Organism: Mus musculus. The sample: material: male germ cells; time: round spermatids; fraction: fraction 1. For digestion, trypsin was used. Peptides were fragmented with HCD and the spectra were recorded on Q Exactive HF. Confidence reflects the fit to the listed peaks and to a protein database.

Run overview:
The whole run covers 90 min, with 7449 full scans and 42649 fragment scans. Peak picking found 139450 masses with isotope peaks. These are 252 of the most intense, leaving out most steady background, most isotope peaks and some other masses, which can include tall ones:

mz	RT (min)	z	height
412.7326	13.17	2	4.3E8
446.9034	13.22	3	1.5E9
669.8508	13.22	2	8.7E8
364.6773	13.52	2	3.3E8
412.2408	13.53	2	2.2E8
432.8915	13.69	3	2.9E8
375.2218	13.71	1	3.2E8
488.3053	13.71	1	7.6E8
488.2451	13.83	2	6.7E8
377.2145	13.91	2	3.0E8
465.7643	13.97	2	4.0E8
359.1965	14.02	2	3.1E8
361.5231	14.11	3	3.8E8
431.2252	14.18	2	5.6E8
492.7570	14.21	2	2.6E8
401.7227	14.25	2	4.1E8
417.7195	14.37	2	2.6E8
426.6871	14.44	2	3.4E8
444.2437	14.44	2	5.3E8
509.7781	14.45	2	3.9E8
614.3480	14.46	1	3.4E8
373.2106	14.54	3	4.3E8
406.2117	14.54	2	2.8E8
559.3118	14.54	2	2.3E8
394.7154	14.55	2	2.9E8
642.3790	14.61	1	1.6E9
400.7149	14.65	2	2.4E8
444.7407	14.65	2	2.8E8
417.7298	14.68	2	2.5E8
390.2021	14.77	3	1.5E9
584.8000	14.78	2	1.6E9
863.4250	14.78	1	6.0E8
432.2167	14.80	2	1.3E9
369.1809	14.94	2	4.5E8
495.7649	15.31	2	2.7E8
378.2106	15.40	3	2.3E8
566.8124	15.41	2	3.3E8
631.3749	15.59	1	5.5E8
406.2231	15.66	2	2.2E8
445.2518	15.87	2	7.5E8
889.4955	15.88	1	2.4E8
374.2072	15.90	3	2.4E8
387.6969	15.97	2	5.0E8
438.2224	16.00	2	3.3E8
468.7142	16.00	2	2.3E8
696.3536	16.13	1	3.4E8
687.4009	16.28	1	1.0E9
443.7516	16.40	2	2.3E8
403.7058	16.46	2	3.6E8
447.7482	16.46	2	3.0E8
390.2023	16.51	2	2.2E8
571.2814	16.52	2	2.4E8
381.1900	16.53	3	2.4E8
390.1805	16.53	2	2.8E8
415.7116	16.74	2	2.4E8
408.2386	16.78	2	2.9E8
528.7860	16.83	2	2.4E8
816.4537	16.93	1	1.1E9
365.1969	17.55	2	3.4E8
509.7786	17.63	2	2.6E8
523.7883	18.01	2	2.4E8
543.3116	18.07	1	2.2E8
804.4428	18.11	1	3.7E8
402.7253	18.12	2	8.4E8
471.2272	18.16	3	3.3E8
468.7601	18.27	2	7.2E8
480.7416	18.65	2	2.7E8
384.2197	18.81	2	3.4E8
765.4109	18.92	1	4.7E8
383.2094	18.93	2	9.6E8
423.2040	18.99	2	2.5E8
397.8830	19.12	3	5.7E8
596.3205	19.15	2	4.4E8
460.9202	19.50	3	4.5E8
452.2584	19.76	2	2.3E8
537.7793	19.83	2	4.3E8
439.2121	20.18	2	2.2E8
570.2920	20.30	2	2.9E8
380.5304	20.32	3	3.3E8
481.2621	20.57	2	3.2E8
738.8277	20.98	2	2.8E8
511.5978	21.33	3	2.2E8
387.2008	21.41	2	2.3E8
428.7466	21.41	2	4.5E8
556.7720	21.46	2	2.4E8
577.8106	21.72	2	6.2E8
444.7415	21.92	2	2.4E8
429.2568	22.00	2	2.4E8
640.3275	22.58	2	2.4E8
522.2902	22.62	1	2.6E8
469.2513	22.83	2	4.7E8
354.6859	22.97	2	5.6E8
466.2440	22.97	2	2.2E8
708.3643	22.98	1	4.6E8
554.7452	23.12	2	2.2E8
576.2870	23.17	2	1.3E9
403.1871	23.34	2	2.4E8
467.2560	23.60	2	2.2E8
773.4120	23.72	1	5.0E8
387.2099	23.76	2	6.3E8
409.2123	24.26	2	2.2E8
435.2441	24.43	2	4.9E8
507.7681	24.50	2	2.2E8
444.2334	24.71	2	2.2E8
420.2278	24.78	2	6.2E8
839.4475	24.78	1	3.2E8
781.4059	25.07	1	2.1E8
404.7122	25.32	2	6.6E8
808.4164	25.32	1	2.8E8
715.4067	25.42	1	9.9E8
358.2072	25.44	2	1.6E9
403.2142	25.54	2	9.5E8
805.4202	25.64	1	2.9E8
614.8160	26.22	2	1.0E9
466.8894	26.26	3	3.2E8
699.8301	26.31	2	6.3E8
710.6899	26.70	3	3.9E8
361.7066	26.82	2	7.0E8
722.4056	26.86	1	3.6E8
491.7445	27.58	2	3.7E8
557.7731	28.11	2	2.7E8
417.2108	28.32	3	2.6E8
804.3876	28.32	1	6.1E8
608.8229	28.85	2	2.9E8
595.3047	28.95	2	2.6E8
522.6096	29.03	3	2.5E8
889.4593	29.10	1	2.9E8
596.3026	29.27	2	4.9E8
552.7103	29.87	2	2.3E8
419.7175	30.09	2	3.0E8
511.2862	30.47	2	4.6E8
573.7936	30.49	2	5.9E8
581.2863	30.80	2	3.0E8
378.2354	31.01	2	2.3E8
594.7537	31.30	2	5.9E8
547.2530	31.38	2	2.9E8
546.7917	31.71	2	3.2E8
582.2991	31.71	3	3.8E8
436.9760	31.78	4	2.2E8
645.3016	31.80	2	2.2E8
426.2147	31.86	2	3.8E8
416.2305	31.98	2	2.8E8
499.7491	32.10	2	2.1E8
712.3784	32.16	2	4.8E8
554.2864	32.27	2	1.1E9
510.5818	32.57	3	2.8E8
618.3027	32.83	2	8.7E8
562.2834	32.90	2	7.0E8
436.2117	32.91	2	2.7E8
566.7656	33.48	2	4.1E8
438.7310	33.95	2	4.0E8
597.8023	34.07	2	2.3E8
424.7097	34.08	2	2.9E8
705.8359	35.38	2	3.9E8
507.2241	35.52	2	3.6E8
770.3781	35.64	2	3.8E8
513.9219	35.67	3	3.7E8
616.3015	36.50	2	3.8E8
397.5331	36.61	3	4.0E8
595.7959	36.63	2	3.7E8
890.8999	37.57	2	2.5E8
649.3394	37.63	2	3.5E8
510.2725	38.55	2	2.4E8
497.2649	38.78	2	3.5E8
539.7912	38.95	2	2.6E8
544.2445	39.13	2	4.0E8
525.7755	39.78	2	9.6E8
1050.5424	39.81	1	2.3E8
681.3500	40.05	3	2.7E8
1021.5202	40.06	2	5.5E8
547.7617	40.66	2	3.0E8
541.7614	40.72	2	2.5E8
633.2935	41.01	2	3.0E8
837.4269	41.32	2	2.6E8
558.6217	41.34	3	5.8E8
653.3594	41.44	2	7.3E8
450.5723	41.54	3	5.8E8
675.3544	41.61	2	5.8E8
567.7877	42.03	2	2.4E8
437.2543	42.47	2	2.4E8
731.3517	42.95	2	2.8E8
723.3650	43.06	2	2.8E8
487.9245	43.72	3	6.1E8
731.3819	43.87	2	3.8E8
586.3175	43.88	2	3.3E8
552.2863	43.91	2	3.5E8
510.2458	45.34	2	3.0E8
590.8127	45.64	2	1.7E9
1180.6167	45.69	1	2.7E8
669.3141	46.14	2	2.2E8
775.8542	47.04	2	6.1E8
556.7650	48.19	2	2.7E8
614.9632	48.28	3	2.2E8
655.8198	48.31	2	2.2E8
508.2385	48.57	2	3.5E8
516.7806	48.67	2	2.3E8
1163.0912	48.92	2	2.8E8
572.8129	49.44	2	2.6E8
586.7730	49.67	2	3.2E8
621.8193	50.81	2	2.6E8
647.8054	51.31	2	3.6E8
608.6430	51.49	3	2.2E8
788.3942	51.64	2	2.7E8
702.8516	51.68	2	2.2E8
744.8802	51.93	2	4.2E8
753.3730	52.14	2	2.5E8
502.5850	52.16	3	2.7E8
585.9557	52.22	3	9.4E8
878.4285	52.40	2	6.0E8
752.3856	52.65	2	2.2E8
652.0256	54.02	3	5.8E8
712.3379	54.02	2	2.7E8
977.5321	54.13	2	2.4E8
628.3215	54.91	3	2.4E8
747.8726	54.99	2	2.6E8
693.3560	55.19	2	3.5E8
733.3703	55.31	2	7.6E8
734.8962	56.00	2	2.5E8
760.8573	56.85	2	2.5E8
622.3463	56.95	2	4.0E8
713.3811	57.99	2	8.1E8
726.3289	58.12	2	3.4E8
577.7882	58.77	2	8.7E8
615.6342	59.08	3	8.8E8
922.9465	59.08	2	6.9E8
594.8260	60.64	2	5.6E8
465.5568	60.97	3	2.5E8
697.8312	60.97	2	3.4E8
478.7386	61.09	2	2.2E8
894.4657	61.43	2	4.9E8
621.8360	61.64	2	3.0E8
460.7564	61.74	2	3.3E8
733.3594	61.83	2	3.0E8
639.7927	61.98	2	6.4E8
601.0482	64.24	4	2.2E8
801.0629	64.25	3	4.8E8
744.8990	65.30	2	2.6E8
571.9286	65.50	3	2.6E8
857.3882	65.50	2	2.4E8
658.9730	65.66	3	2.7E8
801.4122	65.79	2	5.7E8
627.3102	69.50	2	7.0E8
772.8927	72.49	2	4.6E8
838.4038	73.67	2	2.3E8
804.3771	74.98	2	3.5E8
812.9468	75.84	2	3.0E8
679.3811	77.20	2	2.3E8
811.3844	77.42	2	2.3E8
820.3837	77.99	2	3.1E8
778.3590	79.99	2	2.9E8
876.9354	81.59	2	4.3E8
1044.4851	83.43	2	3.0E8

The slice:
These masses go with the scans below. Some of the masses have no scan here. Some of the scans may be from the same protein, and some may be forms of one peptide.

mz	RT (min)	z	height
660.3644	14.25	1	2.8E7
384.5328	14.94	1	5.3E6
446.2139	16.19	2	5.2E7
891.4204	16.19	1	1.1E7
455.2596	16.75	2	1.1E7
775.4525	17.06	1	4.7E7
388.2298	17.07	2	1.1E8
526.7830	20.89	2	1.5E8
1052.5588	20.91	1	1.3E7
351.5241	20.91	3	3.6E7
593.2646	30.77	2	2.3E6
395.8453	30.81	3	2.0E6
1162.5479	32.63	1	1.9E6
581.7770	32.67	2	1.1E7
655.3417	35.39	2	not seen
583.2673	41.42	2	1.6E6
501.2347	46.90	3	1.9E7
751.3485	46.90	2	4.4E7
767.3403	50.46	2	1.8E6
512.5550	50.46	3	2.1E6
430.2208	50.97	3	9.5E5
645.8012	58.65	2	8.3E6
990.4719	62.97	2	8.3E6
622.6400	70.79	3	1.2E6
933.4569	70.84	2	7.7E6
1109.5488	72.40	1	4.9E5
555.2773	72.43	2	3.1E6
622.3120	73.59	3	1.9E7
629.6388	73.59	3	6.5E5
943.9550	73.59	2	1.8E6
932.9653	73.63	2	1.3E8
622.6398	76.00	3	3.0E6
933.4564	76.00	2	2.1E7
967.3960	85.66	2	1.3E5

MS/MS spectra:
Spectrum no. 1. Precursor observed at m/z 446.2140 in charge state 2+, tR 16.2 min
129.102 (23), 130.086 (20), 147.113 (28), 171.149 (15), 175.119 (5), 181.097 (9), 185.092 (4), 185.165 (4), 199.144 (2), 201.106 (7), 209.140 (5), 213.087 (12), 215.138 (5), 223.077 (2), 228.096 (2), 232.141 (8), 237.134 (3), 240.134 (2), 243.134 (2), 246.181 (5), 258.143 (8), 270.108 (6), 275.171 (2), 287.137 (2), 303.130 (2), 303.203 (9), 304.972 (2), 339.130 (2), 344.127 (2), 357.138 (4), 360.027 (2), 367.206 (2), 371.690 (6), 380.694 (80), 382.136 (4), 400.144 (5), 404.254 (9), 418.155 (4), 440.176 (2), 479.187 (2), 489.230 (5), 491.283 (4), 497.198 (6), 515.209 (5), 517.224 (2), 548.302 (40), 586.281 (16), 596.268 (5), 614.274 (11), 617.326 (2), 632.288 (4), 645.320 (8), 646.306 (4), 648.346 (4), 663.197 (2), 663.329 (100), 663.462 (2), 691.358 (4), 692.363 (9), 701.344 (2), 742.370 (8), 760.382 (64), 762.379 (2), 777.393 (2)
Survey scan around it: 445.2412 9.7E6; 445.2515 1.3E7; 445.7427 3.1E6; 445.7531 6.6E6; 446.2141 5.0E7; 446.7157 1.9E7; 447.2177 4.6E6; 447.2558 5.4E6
Fragment assignments: 147.113 -> y1+ +K, 246.181 -> y2+ +V, 303.203 -> y3+ +G, 491.283 -> y5+ +ST, 548.302 -> y6+ +G, 663.329 -> y7+ +N[Deamidated], 760.382 -> y8+ +P, 380.694 -> y8++, 344.127 -> b3+ +MPN[Deamidated], 129.102 -> y1-H2O+, 130.086 -> y1-NH3+, 645.320 -> y7-H2O+, 646.306 -> y7-NH3+, 742.370 -> y8-H2O+, 371.690 -> y8-H2O++, 201.106 -> a2+, 185.092 -> internal PN[Deamidated]-CO, 213.087 -> internal PN[Deamidated], 240.134 -> internal TGV-H2O, 258.143 -> internal TGV, 270.108 -> internal PN[Deamidated]G, 303.130 -> internal GSTG, 357.138 -> internal PN[Deamidated]GS, 515.209 -> internal PN[Deamidated]GSTG
Peptide call: MPN[Deamidated]GSTGVK
Probability correct: 99%
Source protein: Heat shock 70 kDa protein 4L (Hspa4l, P48722)

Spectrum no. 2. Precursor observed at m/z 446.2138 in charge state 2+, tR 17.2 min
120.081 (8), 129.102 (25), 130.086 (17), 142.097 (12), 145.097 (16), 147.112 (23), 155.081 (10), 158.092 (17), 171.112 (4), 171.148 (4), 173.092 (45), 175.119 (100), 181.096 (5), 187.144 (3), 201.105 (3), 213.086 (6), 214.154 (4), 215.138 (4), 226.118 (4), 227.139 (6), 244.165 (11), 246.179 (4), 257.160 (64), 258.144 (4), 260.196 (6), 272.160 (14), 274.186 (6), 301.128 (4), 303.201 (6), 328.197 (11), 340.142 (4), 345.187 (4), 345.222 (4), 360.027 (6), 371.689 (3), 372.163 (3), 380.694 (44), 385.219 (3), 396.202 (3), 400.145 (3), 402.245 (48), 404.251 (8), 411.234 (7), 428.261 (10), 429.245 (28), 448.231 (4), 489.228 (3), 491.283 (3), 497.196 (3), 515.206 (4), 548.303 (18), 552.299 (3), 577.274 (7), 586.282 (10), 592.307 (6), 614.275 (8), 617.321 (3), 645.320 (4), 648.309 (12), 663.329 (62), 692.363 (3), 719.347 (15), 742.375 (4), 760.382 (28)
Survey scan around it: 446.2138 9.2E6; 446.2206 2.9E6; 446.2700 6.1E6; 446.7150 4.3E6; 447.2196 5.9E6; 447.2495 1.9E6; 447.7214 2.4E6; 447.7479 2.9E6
Same precursor as scan 1. The peaks in common include scan 1's y1+, y2+, y3+, y5+, y6+, y7+, y8+ and y8++.
Fragment assignments: 147.112 -> y1+ +K, 246.179 -> y2+ +V, 303.201 -> y3+ +G, 404.251 -> y4+ +T, 491.283 -> y5+ +S, 548.303 -> y6+ +G, 663.329 -> y7+ +N[Deamidated], 760.382 -> y8+ +P, 380.694 -> y8++, 129.102 -> y1-H2O+, 130.086 -> y1-NH3+, 645.320 -> y7-H2O+, 742.375 -> y8-H2O+, 371.689 -> y8-H2O++, 201.105 -> a2+, 258.144 -> internal TGV, 515.206 -> internal PN[Deamidated]GSTG
Peptide call: MPN[Deamidated]GSTGVK
Probability correct: 99%
Source protein: Heat shock 70 kDa protein 4L (Hspa4l, P48722)

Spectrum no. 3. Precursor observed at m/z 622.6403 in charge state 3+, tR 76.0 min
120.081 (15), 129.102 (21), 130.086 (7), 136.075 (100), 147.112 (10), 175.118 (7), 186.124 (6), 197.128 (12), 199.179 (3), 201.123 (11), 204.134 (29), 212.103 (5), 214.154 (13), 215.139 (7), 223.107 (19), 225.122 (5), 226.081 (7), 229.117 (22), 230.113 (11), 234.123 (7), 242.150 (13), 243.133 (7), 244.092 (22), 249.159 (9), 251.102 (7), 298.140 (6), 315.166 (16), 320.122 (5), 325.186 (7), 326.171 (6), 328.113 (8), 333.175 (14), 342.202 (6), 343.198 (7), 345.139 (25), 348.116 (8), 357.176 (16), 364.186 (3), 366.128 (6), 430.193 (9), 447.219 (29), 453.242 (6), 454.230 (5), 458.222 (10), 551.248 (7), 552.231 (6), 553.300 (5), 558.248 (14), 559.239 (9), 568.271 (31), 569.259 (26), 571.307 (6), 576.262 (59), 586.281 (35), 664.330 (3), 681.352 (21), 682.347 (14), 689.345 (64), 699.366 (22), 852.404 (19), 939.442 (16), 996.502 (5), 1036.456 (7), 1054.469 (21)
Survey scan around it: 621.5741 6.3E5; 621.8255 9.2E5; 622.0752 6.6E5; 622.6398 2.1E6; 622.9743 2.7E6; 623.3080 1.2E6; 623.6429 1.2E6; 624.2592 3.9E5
Fragment assignments: 147.112 -> y1+ +K, 204.134 -> y2+ +G, 333.175 -> y3+ +E, 447.219 -> y4+ +N, 576.262 -> y5+ +E, 689.345 -> y6+ +I, 852.404 -> y7+ +Y, 939.442 -> y8+ +S, 1054.469 -> y9+ +N[Deamidated], 242.150 -> b2+ +QL, 343.198 -> b3+ +T, 586.281 -> b5+ +QD, 699.366 -> b6+ +L, 129.102 -> y1-H2O+, 130.086 -> y1-NH3+, 186.124 -> y2-H2O+, 315.166 -> y3-H2O+, 430.193 -> y4-NH3+, 558.248 -> y5-H2O+, 559.239 -> y5-NH3+, 1036.456 -> y9-H2O+, 225.122 -> b2-NH3+, 325.186 -> b3-H2O+, 326.171 -> b3-NH3+, 453.242 -> b4-H2O+, 454.230 -> b4-NH3+, 568.271 -> b5-H2O+, 569.259 -> b5-NH3+, 681.352 -> b6-H2O+, 682.347 -> b6-NH3+, 996.502 -> b9-H2O+, 214.154 -> a2+, 197.128 -> internal LT-H2O, 201.123 -> internal DL-CO, 212.103 -> internal TQ-H2O, 215.139 -> internal LT, 223.107 -> internal SY-CO, 229.117 -> internal DL, 230.113 -> internal TQ, 243.133 -> internal IE, 244.092 -> internal QD, 251.102 -> internal SY, 342.202 -> internal DLL, 345.139 -> internal TQD, 348.116 -> internal N[Deamidated]SY-H2O, 357.176 -> internal QDL, 364.186 -> internal SYI, 366.128 -> internal N[Deamidated]SY, 458.222 -> internal LTQD, 136.075 -> imm. Y
Peptide call: QLTQDLLN[Deamidated]SYIENEGK
Probability correct: 99%
Source protein: Heat shock 70 kDa protein 4L (Hspa4l, P48722)

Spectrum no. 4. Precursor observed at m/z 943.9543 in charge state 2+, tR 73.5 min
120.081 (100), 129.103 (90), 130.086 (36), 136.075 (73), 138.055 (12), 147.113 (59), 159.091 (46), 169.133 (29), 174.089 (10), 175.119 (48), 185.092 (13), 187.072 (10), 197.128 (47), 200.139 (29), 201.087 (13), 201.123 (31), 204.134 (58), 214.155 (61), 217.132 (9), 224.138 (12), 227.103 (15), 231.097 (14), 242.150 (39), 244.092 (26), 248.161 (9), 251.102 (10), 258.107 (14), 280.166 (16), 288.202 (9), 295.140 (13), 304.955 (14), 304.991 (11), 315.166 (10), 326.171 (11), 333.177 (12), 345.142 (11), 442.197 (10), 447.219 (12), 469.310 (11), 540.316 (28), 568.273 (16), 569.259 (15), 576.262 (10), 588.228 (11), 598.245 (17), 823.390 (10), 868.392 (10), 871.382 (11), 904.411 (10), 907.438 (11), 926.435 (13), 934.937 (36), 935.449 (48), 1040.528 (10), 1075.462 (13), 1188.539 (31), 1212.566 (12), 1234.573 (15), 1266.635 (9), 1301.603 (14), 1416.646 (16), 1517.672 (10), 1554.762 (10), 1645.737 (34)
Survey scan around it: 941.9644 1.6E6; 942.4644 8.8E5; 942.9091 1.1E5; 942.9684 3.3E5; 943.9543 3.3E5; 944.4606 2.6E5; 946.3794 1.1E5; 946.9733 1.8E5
Relative to scan 3, this peptide measures about 20.99 Da heavier. The peaks in common include scan 3's b2+, y1+, y2+, y3+ and y4+. Moved by the same mass: that scan's y9+ to 1075.462.
Fragment assignments: 147.113 -> y1+ +K, 204.134 -> y2+ +G, 333.177 -> y3+ +E, 447.219 -> y4+ +N, 598.245 -> y5+ +E[Cation:Na], 1075.462 -> y9+, 1188.539 -> y10+ +L, 1416.646 -> y12+ +DL, 823.390 -> y14++ +TQ, 242.150 -> b2+ +QL, 1554.762 -> b13+, 129.103 -> y1-H2O+, 130.086 -> y1-NH3+, 315.166 -> y3-H2O+, 224.138 -> b2-H2O+, 326.171 -> b3-NH3+, 568.273 -> b5-H2O+, 569.259 -> b5-NH3+, 214.155 -> a2+, 934.937 -> p-H2O++, 935.449 -> p-NH3++, 187.072 -> internal EG, 244.092 -> internal QD, 251.102 -> internal SY, 345.142 -> internal TQD, 136.075 -> imm. Y
Peptide call: QLTQDLLNSYIENEGK plus a sodium ion in place of a proton (+21.982 Da), site not determined
Probability correct: 90%
Source protein: Heat shock 70 kDa protein 4L (Hspa4l, P48722)

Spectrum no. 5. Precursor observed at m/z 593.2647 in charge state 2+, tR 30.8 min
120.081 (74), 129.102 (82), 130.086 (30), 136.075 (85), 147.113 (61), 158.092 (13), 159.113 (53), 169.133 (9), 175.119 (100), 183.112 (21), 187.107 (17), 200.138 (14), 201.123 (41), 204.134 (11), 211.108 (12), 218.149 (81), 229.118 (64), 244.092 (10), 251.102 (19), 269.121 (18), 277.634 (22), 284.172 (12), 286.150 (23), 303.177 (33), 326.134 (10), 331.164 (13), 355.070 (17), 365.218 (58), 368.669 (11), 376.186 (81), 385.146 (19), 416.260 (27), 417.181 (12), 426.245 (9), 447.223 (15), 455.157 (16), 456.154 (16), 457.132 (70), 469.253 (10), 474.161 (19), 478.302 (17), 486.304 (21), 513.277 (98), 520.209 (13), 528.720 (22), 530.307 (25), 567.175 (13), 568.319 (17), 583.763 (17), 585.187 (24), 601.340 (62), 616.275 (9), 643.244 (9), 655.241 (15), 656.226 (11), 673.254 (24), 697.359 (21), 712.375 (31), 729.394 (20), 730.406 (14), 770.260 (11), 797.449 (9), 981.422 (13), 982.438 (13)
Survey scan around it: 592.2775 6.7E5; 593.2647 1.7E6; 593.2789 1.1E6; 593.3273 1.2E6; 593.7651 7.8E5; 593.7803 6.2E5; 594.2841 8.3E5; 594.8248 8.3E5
Fragment assignments: 175.119 -> y1+ +R, 303.177 -> y2+ +Q, 416.260 -> y3+ +L, 530.307 -> y4+ +N, 601.340 -> y5+ +A, 729.394 -> y6+ +Q, 187.107 -> b2+ +SV, 457.132 -> b4+ +MD[Cation:Al], 585.187 -> b5+ +Q, 656.226 -> b6+ +A, 158.092 -> y1-NH3+, 286.150 -> y2-NH3+, 513.277 -> y4-NH3+, 712.375 -> y6-NH3+, 981.422 -> y8-H2O+, 567.175 -> b5-H2O+, 159.113 -> a2+
Peptide call: SVMDQANLQR with an aluminium ion in place of three protons (+23.958 Da) (unlocalised)
Probability correct: 90%
Source protein: Heat shock 70 kDa protein 4L (Hspa4l, P48722)

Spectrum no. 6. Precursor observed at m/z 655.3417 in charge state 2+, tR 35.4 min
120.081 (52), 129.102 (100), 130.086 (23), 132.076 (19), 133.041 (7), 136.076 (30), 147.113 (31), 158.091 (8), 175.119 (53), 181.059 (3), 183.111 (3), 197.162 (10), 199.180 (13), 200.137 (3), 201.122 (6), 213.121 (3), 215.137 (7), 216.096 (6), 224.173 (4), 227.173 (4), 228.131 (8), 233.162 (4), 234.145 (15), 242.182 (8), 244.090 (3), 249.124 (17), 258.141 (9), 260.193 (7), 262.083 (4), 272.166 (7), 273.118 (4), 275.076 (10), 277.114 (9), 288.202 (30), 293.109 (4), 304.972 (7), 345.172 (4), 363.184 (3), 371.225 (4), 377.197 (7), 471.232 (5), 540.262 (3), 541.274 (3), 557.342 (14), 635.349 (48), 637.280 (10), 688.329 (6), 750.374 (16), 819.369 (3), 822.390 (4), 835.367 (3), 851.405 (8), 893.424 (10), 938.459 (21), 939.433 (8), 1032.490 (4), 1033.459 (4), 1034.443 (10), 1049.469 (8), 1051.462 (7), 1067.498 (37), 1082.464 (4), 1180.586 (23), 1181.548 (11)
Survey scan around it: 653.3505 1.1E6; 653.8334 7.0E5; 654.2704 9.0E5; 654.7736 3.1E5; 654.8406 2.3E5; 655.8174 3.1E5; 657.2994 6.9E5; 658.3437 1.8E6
Fragment assignments: none
Peptide call: no peptide assigned

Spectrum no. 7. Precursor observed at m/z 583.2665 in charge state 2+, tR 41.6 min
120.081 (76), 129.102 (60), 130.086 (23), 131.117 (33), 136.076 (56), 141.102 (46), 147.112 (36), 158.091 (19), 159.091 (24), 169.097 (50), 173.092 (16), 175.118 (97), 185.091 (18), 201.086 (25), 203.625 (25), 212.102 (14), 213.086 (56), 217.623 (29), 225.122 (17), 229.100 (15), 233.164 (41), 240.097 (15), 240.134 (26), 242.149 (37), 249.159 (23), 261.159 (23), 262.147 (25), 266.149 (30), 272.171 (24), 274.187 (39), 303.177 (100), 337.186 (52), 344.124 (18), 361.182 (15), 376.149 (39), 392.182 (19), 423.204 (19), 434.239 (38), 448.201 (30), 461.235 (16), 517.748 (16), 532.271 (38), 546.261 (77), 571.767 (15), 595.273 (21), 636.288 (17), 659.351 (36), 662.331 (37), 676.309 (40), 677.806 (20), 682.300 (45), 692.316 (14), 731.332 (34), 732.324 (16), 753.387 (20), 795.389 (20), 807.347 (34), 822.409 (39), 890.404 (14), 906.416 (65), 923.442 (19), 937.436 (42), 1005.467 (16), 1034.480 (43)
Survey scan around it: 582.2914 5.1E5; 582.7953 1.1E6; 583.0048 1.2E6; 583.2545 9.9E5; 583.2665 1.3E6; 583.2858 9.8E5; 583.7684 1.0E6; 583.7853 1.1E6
Fragment assignments: 175.118 -> y1+ +R, 303.177 -> y2+ +Q, 546.261 -> y5+ +GAD, 659.351 -> y6+ +L, 822.409 -> y7+ +Y, 937.436 -> y8+ +D, 1034.480 -> y9+ +P, 517.748 -> y9++, 229.100 -> b2+ +MP, 344.124 -> b3+ +D, 158.091 -> y1-NH3+, 242.149 -> internal LGA, 376.149 -> internal PDY, 392.182 -> internal DYL, 136.076 -> imm. Y
Peptide call: MPDYLGADQR
Probability correct: 99%
Source protein: 26S proteasome regulatory subunit 7 (Psmc2, P46471)
Likely co-fragmented peptide: IVDRPGDHDHETLEAIAENAK (4+, m/z 583.29): 147.112 -> y1+, 461.235 -> y4+, 532.271 -> y5+, 753.387 -> b7+, 1005.467 -> b9+

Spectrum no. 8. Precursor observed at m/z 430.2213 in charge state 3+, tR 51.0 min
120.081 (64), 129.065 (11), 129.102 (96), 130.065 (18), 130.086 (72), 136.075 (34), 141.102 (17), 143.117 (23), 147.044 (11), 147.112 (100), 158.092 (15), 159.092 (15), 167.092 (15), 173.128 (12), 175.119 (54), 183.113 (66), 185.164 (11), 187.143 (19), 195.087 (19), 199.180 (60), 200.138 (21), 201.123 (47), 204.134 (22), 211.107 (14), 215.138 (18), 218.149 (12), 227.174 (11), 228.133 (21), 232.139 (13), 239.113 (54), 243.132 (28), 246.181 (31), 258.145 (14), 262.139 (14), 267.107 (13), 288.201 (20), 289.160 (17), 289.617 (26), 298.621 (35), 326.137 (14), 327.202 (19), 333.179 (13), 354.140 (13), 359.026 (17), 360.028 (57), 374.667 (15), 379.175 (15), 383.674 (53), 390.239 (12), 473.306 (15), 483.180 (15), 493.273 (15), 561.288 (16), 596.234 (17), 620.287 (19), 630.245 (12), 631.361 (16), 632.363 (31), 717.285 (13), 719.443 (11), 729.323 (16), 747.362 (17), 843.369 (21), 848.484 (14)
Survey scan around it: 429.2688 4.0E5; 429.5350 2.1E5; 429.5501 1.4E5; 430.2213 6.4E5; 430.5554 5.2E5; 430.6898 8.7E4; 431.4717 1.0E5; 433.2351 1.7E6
Fragment assignments: 147.112 -> y1+ +K, 246.181 -> y2+ +V, 473.306 -> y4+ +NL, 719.443 -> y6+ +FV, 848.484 -> y7+ +E, 493.273 -> y8++ +H, 717.285 -> b6+, 129.102 -> y1-H2O+, 130.086 -> y1-NH3+, 327.202 -> internal VNL, 354.140 -> internal N[Deamidated]TH, 483.180 -> internal N[Deamidated]THE, 120.081 -> imm. F
Peptide call: SN[Deamidated]THEFVNLVK
Probability correct: 95%
Source protein: Vacuolar protein sorting-associated protein 26A (Vps26a, P40336)

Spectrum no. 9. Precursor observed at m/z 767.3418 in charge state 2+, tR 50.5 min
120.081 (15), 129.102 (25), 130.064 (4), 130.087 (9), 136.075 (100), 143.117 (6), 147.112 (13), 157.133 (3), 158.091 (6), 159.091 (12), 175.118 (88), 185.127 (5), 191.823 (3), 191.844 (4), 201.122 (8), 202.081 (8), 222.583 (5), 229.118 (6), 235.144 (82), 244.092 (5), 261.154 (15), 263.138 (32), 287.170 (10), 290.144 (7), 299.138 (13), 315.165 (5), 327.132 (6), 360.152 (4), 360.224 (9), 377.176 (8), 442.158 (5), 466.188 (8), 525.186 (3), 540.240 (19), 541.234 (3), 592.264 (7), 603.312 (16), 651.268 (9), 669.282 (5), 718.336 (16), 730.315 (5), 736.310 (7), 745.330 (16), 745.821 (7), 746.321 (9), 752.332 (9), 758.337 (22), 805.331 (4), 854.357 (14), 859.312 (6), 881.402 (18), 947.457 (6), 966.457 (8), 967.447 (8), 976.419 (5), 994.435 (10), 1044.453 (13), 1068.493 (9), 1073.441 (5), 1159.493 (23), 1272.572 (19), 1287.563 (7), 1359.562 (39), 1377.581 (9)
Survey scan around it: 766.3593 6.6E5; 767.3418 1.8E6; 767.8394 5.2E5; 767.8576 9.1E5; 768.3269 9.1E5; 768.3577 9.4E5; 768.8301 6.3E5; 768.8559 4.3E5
Fragment assignments: 175.118 -> y1+ +R, 290.144 -> y2+ +D, 377.176 -> y3+ +S, 540.240 -> y4+ +Y, 669.282 -> y5+ +E, 854.357 -> y7+ +AN, 967.447 -> y8+ +I, 1068.493 -> y9+ +T, 202.081 -> b3+ +SGG, 315.165 -> b4+ +I, 466.188 -> b5+ +E[Cation:Na], 994.435 -> b10+, 1359.562 -> b13+ +YSD, 158.091 -> y1-NH3+, 360.152 -> y3-NH3+, 651.268 -> y5-H2O+, 976.419 -> b10-H2O+, 287.170 -> a4+, 758.337 -> p-H2O++, 157.133 -> internal IA-CO, 185.127 -> internal IA, 244.092 -> internal NE, 136.075 -> imm. Y
Peptide call: SGGIETIANEYSDR and a sodium ion in place of a proton (+21.982 Da), position not fixed by the fragments
Probability correct: 90%
Source protein: Heat shock 70 kDa protein 4L (Hspa4l, P48722)

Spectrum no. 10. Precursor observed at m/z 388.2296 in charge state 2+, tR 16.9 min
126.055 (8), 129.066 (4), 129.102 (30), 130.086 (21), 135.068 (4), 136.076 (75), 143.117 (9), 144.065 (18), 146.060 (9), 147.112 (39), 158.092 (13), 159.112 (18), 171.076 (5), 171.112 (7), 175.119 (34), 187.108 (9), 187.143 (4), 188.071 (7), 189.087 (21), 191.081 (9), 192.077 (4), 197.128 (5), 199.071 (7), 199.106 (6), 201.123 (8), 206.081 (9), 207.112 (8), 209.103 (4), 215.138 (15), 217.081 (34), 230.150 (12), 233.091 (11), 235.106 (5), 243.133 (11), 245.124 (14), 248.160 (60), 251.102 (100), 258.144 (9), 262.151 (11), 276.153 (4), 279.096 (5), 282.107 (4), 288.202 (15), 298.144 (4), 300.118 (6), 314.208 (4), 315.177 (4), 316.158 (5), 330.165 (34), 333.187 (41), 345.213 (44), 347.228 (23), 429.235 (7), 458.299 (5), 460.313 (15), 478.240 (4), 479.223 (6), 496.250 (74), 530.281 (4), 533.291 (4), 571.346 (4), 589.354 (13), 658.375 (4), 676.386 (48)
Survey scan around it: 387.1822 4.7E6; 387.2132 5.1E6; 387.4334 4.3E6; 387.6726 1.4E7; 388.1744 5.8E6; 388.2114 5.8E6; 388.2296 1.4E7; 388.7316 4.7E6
Fragment assignments: 147.112 -> y1+ +K, 248.160 -> y2+ +T, 347.228 -> y3+ +V, 460.313 -> y4+ +I, 589.354 -> y5+ +E, 676.386 -> y6+ +S, 187.108 -> b2+ +VS, 429.235 -> b4+ +EI, 129.102 -> y1-H2O+, 130.086 -> y1-NH3+, 230.150 -> y2-H2O+, 571.346 -> y5-H2O+, 658.375 -> y6-H2O+, 159.112 -> a2+, 314.208 -> internal IVT, 330.165 -> internal SEI
Peptide call: VSEIVTK
Probability correct: 99%
Source protein: Heat shock 70 kDa protein 4L (Hspa4l, P48722)

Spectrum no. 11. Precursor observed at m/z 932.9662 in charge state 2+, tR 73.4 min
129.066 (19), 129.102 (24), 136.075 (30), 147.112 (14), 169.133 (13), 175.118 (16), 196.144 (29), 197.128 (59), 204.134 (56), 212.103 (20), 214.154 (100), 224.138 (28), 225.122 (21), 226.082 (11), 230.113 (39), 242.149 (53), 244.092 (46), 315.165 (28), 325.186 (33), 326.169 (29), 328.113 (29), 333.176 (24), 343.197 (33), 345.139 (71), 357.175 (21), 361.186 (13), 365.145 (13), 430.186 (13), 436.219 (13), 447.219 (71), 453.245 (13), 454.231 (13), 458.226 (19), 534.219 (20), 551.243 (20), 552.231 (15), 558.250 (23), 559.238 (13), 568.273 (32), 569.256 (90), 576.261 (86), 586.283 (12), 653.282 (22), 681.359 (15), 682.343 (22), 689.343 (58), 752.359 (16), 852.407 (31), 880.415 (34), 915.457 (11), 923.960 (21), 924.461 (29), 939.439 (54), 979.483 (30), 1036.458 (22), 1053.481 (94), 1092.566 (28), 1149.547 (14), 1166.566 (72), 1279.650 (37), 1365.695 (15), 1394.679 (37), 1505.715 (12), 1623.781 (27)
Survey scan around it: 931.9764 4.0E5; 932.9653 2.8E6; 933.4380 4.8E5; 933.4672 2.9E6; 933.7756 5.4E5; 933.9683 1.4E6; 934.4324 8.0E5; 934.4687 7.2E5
Relative to scan 3, this peptide measures about 0.98 Da lighter. Shared peaks include scan 3's y1+, y2+, y3+, y4+, y5+, y6+, y7+ and y8+. Moved by the same mass: that scan's y9+ to 1053.481.
Fragment assignments: 147.112 -> y1+ +K, 204.134 -> y2+ +G, 333.176 -> y3+ +E, 447.219 -> y4+ +N, 576.261 -> y5+ +E, 689.343 -> y6+ +I, 852.407 -> y7+ +Y, 939.439 -> y8+ +S, 1053.481 -> y9+ +N, 1166.566 -> y10+ +L, 1279.650 -> y11+ +L, 1394.679 -> y12+ +D, 1623.781 -> y14+ +TQ, 242.149 -> b2+ +QL, 343.197 -> b3+ +T, 586.283 -> b5+ +QD, 129.102 -> y1-H2O+, 315.165 -> y3-H2O+, 558.250 -> y5-H2O+, 559.238 -> y5-NH3+, 1036.458 -> y9-NH3+, 1149.547 -> y10-NH3+, 1505.715 -> y13-NH3+, 224.138 -> b2-H2O+, 225.122 -> b2-NH3+, 325.186 -> b3-H2O+, 326.169 -> b3-NH3+, 453.245 -> b4-H2O+, 454.231 -> b4-NH3+, 568.273 -> b5-H2O+, 569.256 -> b5-NH3+, 681.359 -> b6-H2O+, 682.343 -> b6-NH3+, 214.154 -> a2+, 923.960 -> p-H2O++, 924.461 -> p-NH3++, 212.103 -> internal TQ-H2O, 230.113 -> internal TQ, 244.092 -> internal QD, 345.139 -> internal TQD, 357.175 -> internal QDL, 365.145 -> internal NSY, 458.226 -> internal LTQD, 136.075 -> imm. Y
Peptide call: QLTQDLLNSYIENEGK
Probability correct: 99%
Source protein: Heat shock 70 kDa protein 4L (Hspa4l, P48722)

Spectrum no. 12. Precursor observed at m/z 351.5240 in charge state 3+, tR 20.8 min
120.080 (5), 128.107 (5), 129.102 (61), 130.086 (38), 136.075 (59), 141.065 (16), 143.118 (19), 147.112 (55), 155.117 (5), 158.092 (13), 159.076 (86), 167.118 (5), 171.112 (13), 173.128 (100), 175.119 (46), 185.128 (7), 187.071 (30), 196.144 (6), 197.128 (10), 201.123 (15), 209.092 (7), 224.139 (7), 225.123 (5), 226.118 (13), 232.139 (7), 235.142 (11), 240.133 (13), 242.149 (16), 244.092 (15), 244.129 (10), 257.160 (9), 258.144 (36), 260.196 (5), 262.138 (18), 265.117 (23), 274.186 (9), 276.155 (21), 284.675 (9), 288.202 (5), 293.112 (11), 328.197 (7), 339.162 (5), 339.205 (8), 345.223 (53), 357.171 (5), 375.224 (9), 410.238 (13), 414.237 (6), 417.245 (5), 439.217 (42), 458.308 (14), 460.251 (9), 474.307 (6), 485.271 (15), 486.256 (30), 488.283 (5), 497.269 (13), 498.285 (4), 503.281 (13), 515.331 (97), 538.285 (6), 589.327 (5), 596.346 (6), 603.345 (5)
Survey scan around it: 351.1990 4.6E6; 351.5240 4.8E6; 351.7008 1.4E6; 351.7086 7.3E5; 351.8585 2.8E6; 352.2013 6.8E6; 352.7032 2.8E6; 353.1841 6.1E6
Fragment assignments: 147.112 -> y1+ +K, 276.155 -> y2+ +E, 439.217 -> y3+ +Y, 538.285 -> y4+ +V, 244.129 -> b2+ +DK, 414.237 -> b4+ +LG, 258.144 -> b5++ +T, 129.102 -> y1-H2O+, 130.086 -> y1-NH3+, 226.118 -> b2-H2O+, 339.205 -> b3-H2O+, 497.269 -> b5-H2O+, 136.075 -> imm. Y
Peptide call: DKLGTVYEK
Probability correct: 99%
Source protein: Heat shock 70 kDa protein 4L (Hspa4l, P48722)

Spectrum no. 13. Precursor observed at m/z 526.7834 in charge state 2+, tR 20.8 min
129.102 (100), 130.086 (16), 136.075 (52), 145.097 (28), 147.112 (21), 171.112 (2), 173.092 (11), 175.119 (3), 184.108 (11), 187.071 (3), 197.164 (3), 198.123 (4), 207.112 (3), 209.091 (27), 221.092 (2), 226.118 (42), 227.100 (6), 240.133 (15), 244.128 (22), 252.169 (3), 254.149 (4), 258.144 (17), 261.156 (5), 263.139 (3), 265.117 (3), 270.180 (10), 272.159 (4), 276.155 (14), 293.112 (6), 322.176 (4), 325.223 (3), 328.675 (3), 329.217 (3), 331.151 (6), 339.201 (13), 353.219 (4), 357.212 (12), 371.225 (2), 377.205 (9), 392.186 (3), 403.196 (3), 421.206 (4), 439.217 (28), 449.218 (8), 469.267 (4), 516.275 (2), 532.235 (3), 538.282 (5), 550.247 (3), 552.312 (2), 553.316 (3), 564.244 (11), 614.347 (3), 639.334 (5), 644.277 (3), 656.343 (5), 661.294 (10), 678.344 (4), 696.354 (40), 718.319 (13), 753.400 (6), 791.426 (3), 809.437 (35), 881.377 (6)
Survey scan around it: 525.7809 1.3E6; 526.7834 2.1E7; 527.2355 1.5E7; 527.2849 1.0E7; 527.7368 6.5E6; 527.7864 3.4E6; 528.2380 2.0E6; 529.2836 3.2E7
Same neutral mass as scan 12, at another charge and at about the same time. Recurring here: scan 12's b2+, b5++, y1+, y2+, y3+ and y4+.
Fragment assignments: 147.112 -> y1+ +K, 276.155 -> y2+ +E, 439.217 -> y3+ +Y, 538.282 -> y4+ +V, 639.334 -> y5+ +T, 696.354 -> y6+ +G, 809.437 -> y7+ +L, 469.267 -> y8++ +K, 244.128 -> b2+ +DK, 357.212 -> b3+ +L, 258.144 -> b5++ +GT, 614.347 -> b6+ +V, 129.102 -> y1-H2O+, 130.086 -> y1-NH3+, 421.206 -> y3-H2O+, 678.344 -> y6-H2O+, 791.426 -> y7-H2O+, 226.118 -> b2-H2O+, 227.100 -> b2-NH3+, 339.201 -> b3-H2O+, 329.217 -> a3+, 171.112 -> internal LG, 254.149 -> internal LGT-H2O, 263.139 -> internal VY, 265.117 -> internal YE-CO, 272.159 -> internal LGT, 293.112 -> internal YE, 371.225 -> internal LGTV, 136.075 -> imm. Y
Peptide call: DKLGTVYEK
Probability correct: 99%
Source protein: Heat shock 70 kDa protein 4L (Hspa4l, P48722)

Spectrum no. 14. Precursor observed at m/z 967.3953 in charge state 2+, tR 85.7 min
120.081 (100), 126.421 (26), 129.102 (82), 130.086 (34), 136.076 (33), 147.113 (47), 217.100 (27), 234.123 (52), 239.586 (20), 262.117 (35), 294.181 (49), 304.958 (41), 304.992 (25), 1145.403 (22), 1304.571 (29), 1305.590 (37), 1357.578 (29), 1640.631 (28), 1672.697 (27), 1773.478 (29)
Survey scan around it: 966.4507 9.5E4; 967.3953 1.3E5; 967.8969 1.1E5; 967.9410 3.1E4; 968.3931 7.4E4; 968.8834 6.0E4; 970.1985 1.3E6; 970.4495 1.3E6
Fragment assignments: 147.113 -> y1+ +K, 294.181 -> y2+ +F, 1145.403 -> y8+, 1357.578 -> y10+ +LV, 1672.697 -> y13+ +DEA, 262.117 -> b2+ +NF, 1640.631 -> b13+, 129.102 -> y1-H2O+, 130.086 -> y1-NH3+, 234.123 -> a2+, 120.081 -> imm. F, 136.076 -> imm. Y
Peptide call: NFDEALVDYFC[Carbamidomethyl]DEFK and a sodium ion in place of a proton (+21.982 Da), position not fixed by the fragments
Probability correct: 40%
Source protein: Heat shock 70 kDa protein 4L (Hspa4l, P48722), if the peptide is right

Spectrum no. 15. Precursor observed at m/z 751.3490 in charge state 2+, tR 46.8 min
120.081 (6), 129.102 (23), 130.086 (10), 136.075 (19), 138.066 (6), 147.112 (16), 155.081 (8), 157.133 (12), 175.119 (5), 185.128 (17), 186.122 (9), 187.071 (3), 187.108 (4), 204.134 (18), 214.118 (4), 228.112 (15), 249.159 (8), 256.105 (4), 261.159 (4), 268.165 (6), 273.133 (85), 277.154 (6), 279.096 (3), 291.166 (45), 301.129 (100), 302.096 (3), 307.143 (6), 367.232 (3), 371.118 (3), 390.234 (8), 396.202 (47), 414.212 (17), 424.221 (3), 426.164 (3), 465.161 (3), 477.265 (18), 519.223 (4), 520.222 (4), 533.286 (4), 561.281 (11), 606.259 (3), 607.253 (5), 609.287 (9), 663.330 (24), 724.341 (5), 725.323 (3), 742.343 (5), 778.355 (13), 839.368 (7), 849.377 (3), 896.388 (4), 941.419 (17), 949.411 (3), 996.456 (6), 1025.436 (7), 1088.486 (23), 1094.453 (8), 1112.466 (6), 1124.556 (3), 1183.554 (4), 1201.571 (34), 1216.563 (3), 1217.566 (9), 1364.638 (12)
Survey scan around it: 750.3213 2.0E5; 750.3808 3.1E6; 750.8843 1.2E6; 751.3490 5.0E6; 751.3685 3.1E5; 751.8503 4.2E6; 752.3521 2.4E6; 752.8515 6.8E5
Fragment assignments: 147.112 -> y1+ +K, 204.134 -> y2+ +G, 291.166 -> y3+ +S, 390.234 -> y4+ +V, 477.265 -> y5+ +S, 663.330 -> y7+ +GE, 778.355 -> y8+ +D, 941.419 -> y9+ +Y, 1088.486 -> y10+ +F, 1201.571 -> y11+ +L, 1364.638 -> y12+ +Y, 301.129 -> b2+ +HY, 414.212 -> b3+ +L, 561.281 -> b4+ +F, 724.341 -> b5+ +Y, 839.368 -> b6+ +D, 896.388 -> b7+ +G, 1025.436 -> b8+ +E, 1112.466 -> b9+ +S, 129.102 -> y1-H2O+, 130.086 -> y1-NH3+, 186.122 -> y2-H2O+, 187.108 -> y2-NH3+, 1183.554 -> y11-H2O+, 396.202 -> b3-H2O+, 1094.453 -> b9-H2O+, 273.133 -> a2+, 533.286 -> a4+, 742.343 -> p-H2O++, 187.071 -> internal GE, 249.159 -> internal YL-CO, 261.159 -> internal LF, 277.154 -> internal YL, 279.096 -> internal YD, 302.096 -> internal DGE, 424.221 -> internal YLF, 426.164 -> internal FYD, 465.161 -> internal YDGE, 120.081 -> imm. F, 136.075 -> imm. Y
Peptide call: HYLFYDGESVSGK
Probability correct: 99%
Source protein: Vacuolar protein sorting-associated protein 26A (Vps26a, P40336)

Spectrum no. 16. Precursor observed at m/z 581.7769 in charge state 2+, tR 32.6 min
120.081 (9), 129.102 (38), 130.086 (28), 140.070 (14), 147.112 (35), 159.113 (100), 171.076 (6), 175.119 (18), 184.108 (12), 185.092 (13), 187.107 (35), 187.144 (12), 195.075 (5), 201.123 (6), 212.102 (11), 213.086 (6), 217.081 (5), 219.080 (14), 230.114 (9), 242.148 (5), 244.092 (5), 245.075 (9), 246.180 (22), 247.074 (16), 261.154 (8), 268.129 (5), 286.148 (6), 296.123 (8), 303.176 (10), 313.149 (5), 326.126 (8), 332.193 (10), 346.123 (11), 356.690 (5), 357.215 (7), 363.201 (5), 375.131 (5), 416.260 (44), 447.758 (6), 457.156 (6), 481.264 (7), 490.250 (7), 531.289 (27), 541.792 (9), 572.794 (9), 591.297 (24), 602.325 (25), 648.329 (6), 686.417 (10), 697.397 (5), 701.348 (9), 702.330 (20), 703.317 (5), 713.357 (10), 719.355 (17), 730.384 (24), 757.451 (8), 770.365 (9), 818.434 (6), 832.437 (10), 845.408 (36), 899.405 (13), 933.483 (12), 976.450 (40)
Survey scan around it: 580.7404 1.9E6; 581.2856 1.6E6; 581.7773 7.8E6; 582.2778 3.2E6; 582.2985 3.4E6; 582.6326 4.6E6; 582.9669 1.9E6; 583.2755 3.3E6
Relative to scan 5, the neutral mass is about 22.98 Da lighter. Recurring here: that scan's b2+, y1+, y2+ and y3+.
Fragment assignments: 175.119 -> y1+ +R, 303.176 -> y2+ +Q, 416.260 -> y3+ +L, 531.289 -> y4+ +N[Deamidated], 602.325 -> y5+ +A, 730.384 -> y6+ +Q, 845.408 -> y7+ +D, 976.450 -> y8+ +M, 187.107 -> b2+ +SV, 286.148 -> y2-NH3+, 713.357 -> y6-NH3+, 159.113 -> a2+, 219.080 -> internal MD-CO, 242.148 -> internal LQ, 244.092 -> internal DQ, 247.074 -> internal MD, 375.131 -> internal MDQ
Peptide call: SVMDQAN[Deamidated]LQR
Probability correct: 99%
Source protein: Heat shock 70 kDa protein 4L (Hspa4l, P48722)

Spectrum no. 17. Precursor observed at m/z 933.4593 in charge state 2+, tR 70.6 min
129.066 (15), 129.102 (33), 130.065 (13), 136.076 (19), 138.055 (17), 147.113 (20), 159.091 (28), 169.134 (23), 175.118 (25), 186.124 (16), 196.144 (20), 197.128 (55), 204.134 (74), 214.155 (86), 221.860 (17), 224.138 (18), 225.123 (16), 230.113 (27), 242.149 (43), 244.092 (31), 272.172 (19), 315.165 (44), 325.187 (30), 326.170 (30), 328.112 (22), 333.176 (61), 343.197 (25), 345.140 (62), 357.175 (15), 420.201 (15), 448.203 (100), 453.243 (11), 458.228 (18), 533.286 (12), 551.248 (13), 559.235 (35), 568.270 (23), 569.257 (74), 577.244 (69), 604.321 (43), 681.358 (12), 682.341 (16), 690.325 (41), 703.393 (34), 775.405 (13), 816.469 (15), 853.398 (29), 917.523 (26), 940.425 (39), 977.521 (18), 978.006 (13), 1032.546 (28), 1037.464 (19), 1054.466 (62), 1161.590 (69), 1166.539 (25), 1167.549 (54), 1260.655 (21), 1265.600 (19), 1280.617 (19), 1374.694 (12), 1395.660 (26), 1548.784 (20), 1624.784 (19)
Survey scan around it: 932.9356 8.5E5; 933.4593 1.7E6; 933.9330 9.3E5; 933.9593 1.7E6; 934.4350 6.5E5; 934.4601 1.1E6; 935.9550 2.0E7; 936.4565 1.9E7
Same neutral mass as scan 3, in a different charge state, but 5 min earlier. A modification may sit on another residue here, which would move the fragments between the two sites. Shared peaks include that scan's b2+, b3+, y1+, y2+, y3+ and y9+.
Fragment assignments: 147.113 -> y1+ +K, 204.134 -> y2+ +G, 333.176 -> y3+ +E, 448.203 -> y4+ +N[Deamidated], 577.244 -> y5+ +E, 690.325 -> y6+ +I, 853.398 -> y7+ +Y, 940.425 -> y8+ +S, 1054.466 -> y9+ +N, 1167.549 -> y10+ +L, 1395.660 -> y12+ +DL, 242.149 -> b2+ +QL, 343.197 -> b3+ +T, 129.102 -> y1-H2O+, 186.124 -> y2-H2O+, 315.165 -> y3-H2O+, 559.235 -> y5-H2O+, 224.138 -> b2-H2O+, 225.123 -> b2-NH3+, 325.187 -> b3-H2O+, 326.170 -> b3-NH3+, 453.243 -> b4-H2O+, 568.270 -> b5-H2O+, 569.257 -> b5-NH3+, 681.358 -> b6-H2O+, 682.341 -> b6-NH3+, 214.155 -> a2+, 230.113 -> internal TQ, 244.092 -> internal QD, 345.140 -> internal TQD, 357.175 -> internal QDL, 136.076 -> imm. Y
Peptide call: QLTQDLLNSYIEN[Deamidated]EGK
Probability correct: 99%
Source protein: Heat shock 70 kDa protein 4L (Hspa4l, P48722)

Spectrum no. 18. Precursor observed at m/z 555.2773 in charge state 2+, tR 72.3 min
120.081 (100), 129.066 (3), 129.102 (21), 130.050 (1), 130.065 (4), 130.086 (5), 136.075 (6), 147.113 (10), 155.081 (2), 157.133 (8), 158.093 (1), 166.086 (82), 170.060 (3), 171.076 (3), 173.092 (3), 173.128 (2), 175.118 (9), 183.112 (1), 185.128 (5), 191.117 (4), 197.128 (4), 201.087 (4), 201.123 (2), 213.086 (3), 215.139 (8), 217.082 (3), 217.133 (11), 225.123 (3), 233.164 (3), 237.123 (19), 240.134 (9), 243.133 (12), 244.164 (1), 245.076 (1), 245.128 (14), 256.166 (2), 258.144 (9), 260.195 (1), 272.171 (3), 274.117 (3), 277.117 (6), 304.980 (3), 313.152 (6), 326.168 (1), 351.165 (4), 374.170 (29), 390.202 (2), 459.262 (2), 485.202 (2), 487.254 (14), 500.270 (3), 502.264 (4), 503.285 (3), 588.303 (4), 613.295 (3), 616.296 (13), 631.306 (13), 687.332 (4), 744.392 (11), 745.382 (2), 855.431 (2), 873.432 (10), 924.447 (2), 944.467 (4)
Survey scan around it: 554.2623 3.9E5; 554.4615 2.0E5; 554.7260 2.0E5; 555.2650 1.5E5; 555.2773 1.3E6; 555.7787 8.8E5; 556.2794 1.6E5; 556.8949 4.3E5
Fragment assignments: 166.086 -> y1+ +F, 237.123 -> y2+ +A, 258.144 -> b2+ +KE, 502.264 -> b4+ +PF, 631.306 -> b5+ +E, 744.392 -> b6+ +L, 873.432 -> b7+ +E, 944.467 -> b8+ +A, 240.134 -> b2-H2O+, 613.295 -> b5-H2O+, 173.092 -> internal EA-CO, 201.087 -> internal EA, 215.139 -> internal EL-CO, 217.133 -> internal PF-CO, 225.123 -> internal EL-H2O, 243.133 -> internal EL, 245.128 -> internal PF, 277.117 -> internal FE, 374.170 -> internal EPF, 390.202 -> internal FEL, 487.254 -> internal PFEL, 616.296 -> internal PFELE, 687.332 -> internal PFELEA, 120.081 -> imm. F
Peptide call: KEPFELEAF
Probability correct: 99%
Source protein: Heat shock 70 kDa protein 4L (Hspa4l, P48722)

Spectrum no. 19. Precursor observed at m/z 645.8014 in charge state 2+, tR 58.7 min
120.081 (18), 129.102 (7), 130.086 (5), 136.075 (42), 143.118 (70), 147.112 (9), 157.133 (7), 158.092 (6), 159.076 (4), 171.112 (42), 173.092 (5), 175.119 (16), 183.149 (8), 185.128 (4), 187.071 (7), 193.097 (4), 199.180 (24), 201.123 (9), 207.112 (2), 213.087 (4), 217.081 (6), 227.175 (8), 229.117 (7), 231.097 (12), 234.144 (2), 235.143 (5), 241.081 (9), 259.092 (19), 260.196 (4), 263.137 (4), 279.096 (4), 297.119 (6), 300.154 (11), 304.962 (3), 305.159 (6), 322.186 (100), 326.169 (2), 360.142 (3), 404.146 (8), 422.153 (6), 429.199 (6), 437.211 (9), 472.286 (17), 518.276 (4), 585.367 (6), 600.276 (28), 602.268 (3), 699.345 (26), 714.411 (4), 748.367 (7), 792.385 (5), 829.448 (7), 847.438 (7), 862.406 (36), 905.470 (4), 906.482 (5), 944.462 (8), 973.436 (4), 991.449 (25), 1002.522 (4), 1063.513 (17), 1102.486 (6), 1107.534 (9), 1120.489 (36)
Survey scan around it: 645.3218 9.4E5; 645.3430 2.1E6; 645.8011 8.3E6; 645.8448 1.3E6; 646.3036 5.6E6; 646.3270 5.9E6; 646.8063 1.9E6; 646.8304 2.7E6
Fragment assignments: 175.119 -> y1+ +R, 322.186 -> y2+ +F, 437.211 -> y3+ +D, 600.276 -> y4+ +Y, 699.345 -> y5+ +V, 862.406 -> y6+ +Y, 991.449 -> y7+ +E, 1120.489 -> y8+ +E, 171.112 -> b2+ +AV, 300.154 -> b3+ +E, 429.199 -> b4+ +E, 158.092 -> y1-NH3+, 305.159 -> y2-NH3+, 973.436 -> y7-H2O+, 1102.486 -> y8-H2O+, 143.118 -> a2+, 201.123 -> internal VE-CO, 229.117 -> internal VE, 231.097 -> internal EE-CO, 235.143 -> internal YV-CO, 241.081 -> internal EE-H2O, 259.092 -> internal EE, 263.137 -> internal YV, 279.096 -> internal YD, 404.146 -> internal EEY-H2O, 422.153 -> internal EEY, 120.081 -> imm. F, 136.075 -> imm. Y
Peptide call: AVEEYVYDFR
Probability correct: 99%
Source protein: Heat shock 70 kDa protein 4L (Hspa4l, P48722)

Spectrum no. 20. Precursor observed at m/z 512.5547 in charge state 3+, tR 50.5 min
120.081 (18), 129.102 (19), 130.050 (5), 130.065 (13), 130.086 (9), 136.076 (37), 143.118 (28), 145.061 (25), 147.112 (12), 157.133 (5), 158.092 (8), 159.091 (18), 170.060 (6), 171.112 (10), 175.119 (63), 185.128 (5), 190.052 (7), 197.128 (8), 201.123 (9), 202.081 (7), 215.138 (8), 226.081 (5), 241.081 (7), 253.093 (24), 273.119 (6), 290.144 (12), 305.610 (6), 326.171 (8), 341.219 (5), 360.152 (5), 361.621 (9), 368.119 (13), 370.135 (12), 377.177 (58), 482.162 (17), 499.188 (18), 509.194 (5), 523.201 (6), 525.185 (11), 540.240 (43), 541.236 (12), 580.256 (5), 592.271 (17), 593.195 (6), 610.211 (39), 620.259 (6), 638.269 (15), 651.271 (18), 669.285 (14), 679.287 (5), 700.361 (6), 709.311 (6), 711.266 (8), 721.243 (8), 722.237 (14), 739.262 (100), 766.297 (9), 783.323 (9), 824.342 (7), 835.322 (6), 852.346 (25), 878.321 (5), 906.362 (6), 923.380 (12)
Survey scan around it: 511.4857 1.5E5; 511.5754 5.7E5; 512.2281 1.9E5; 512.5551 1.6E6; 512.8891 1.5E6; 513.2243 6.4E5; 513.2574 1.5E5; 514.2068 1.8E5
Fragment assignments: none
Peptide call: no confident match

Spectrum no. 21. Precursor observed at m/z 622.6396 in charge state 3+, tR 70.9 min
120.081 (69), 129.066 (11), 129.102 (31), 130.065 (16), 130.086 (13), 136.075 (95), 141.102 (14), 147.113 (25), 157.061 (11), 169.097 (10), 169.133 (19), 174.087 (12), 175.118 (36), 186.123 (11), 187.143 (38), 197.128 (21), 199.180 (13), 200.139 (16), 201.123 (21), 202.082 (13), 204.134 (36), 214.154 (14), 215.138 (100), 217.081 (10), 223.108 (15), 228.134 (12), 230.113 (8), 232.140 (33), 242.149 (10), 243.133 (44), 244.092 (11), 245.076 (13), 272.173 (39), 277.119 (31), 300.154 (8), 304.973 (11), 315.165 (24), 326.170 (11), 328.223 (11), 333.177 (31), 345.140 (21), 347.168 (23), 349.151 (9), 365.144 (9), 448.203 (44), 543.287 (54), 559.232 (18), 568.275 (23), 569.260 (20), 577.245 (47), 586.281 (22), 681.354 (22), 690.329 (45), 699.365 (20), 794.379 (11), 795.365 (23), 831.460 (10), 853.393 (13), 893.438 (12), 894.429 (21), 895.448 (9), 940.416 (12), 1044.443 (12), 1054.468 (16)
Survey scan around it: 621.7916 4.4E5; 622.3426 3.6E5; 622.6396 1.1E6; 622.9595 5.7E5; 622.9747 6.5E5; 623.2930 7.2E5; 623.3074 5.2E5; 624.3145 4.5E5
Same precursor as scan 3, but 5 min earlier. A modification may sit on another residue here, which would move the fragments between the two sites. Recurring here: that scan's b2+, b5+, b6+, y1+, y2+, y3+ and y9+.
Fragment assignments: 147.113 -> y1+ +K, 204.134 -> y2+ +G, 333.177 -> y3+ +E, 448.203 -> y4+ +N[Deamidated], 577.245 -> y5+ +E, 690.329 -> y6+ +I, 853.393 -> y7+ +Y, 940.416 -> y8+ +S, 1054.468 -> y9+ +N, 242.149 -> b2+ +QL, 586.281 -> b5+ +TQD, 699.365 -> b6+ +L, 129.102 -> y1-H2O+, 130.086 -> y1-NH3+, 186.123 -> y2-H2O+, 315.165 -> y3-H2O+, 559.232 -> y5-H2O+, 326.170 -> b3-NH3+, 568.275 -> b5-H2O+, 569.260 -> b5-NH3+, 681.354 -> b6-H2O+, 214.154 -> a2+, 345.140 -> internal TQD, 365.144 -> internal NSY, 136.075 -> imm. Y
Peptide call: QLTQDLLNSYIEN[Deamidated]EGK
Probability correct: 99%
Source protein: Heat shock 70 kDa protein 4L (Hspa4l, P48722)

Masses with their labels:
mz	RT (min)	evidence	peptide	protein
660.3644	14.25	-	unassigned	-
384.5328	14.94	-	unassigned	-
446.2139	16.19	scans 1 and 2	MPN[Deamidated]GSTGVK	Hspa4l
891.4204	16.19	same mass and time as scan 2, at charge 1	MPN[Deamidated]GSTGVK	Hspa4l
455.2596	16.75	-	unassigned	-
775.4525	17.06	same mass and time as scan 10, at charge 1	VSEIVTK	Hspa4l
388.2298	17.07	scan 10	VSEIVTK	Hspa4l
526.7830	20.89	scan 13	DKLGTVYEK	Hspa4l
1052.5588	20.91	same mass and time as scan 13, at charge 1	DKLGTVYEK	Hspa4l
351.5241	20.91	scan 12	DKLGTVYEK	Hspa4l
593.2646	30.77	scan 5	SVMDQANLQR plus an aluminium ion in place of three protons (+23.958 Da), site not determined	Hspa4l
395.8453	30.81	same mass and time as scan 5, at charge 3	SVMDQANLQR with an aluminium ion in place of three protons (+23.958 Da) (unlocalised)	Hspa4l
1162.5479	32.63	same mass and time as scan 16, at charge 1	SVMDQAN[Deamidated]LQR	Hspa4l
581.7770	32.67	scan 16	SVMDQAN[Deamidated]LQR	Hspa4l
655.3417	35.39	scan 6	unassigned	-
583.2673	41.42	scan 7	MPDYLGADQR	Psmc2
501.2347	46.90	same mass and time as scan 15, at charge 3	HYLFYDGESVSGK	Vps26a
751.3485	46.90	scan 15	HYLFYDGESVSGK	Vps26a
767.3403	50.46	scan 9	SGGIETIANEYSDR, carrying a sodium ion in place of a proton (+21.982 Da) at an undetermined site	Hspa4l
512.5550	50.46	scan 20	unassigned	-
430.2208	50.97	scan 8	SN[Deamidated]THEFVNLVK	Vps26a
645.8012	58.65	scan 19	AVEEYVYDFR	Hspa4l
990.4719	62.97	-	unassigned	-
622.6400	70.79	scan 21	QLTQDLLNSYIEN[Deamidated]EGK	Hspa4l
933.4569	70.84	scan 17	QLTQDLLNSYIEN[Deamidated]EGK	Hspa4l
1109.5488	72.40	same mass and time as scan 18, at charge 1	KEPFELEAF	Hspa4l
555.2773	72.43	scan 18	KEPFELEAF	Hspa4l
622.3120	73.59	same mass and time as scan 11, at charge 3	QLTQDLLNSYIENEGK	Hspa4l
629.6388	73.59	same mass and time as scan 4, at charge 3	QLTQDLLNSYIENEGK, carrying a sodium ion in place of a proton (+21.982 Da) at an undetermined site	Hspa4l
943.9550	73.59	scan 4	QLTQDLLNSYIENEGK, carrying a sodium ion in place of a proton (+21.982 Da) at an undetermined site	Hspa4l
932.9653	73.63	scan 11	QLTQDLLNSYIENEGK	Hspa4l
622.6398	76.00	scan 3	QLTQDLLN[Deamidated]SYIENEGK	Hspa4l
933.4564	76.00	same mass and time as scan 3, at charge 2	QLTQDLLN[Deamidated]SYIENEGK	Hspa4l
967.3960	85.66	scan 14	NFDEALVDYFC[Carbamidomethyl]DEFK and a sodium ion in place of a proton (+21.982 Da), position not fixed by the fragments (only a guess)	Hspa4l, if the peptide is right

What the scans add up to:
- Scans 1, 2, 3, 4, 5, 9, 10, 11, 12, 13, 16, 17, 18, 19 and 21: 8 peptides of Heat shock 70 kDa protein 4L (Hspa4l, P48722). These scans cover residues 20-33, 94-102, 323-332, 437-445, 591-606, 623-641 and 768-774 of its 838 residues. Scan 14 may belong here too.
- Scans 8 and 15: 2 peptides of Vacuolar protein sorting-associated protein 26A (Vps26a, P40336). These scans cover residues 39-51 and 83-93 of its 327 residues.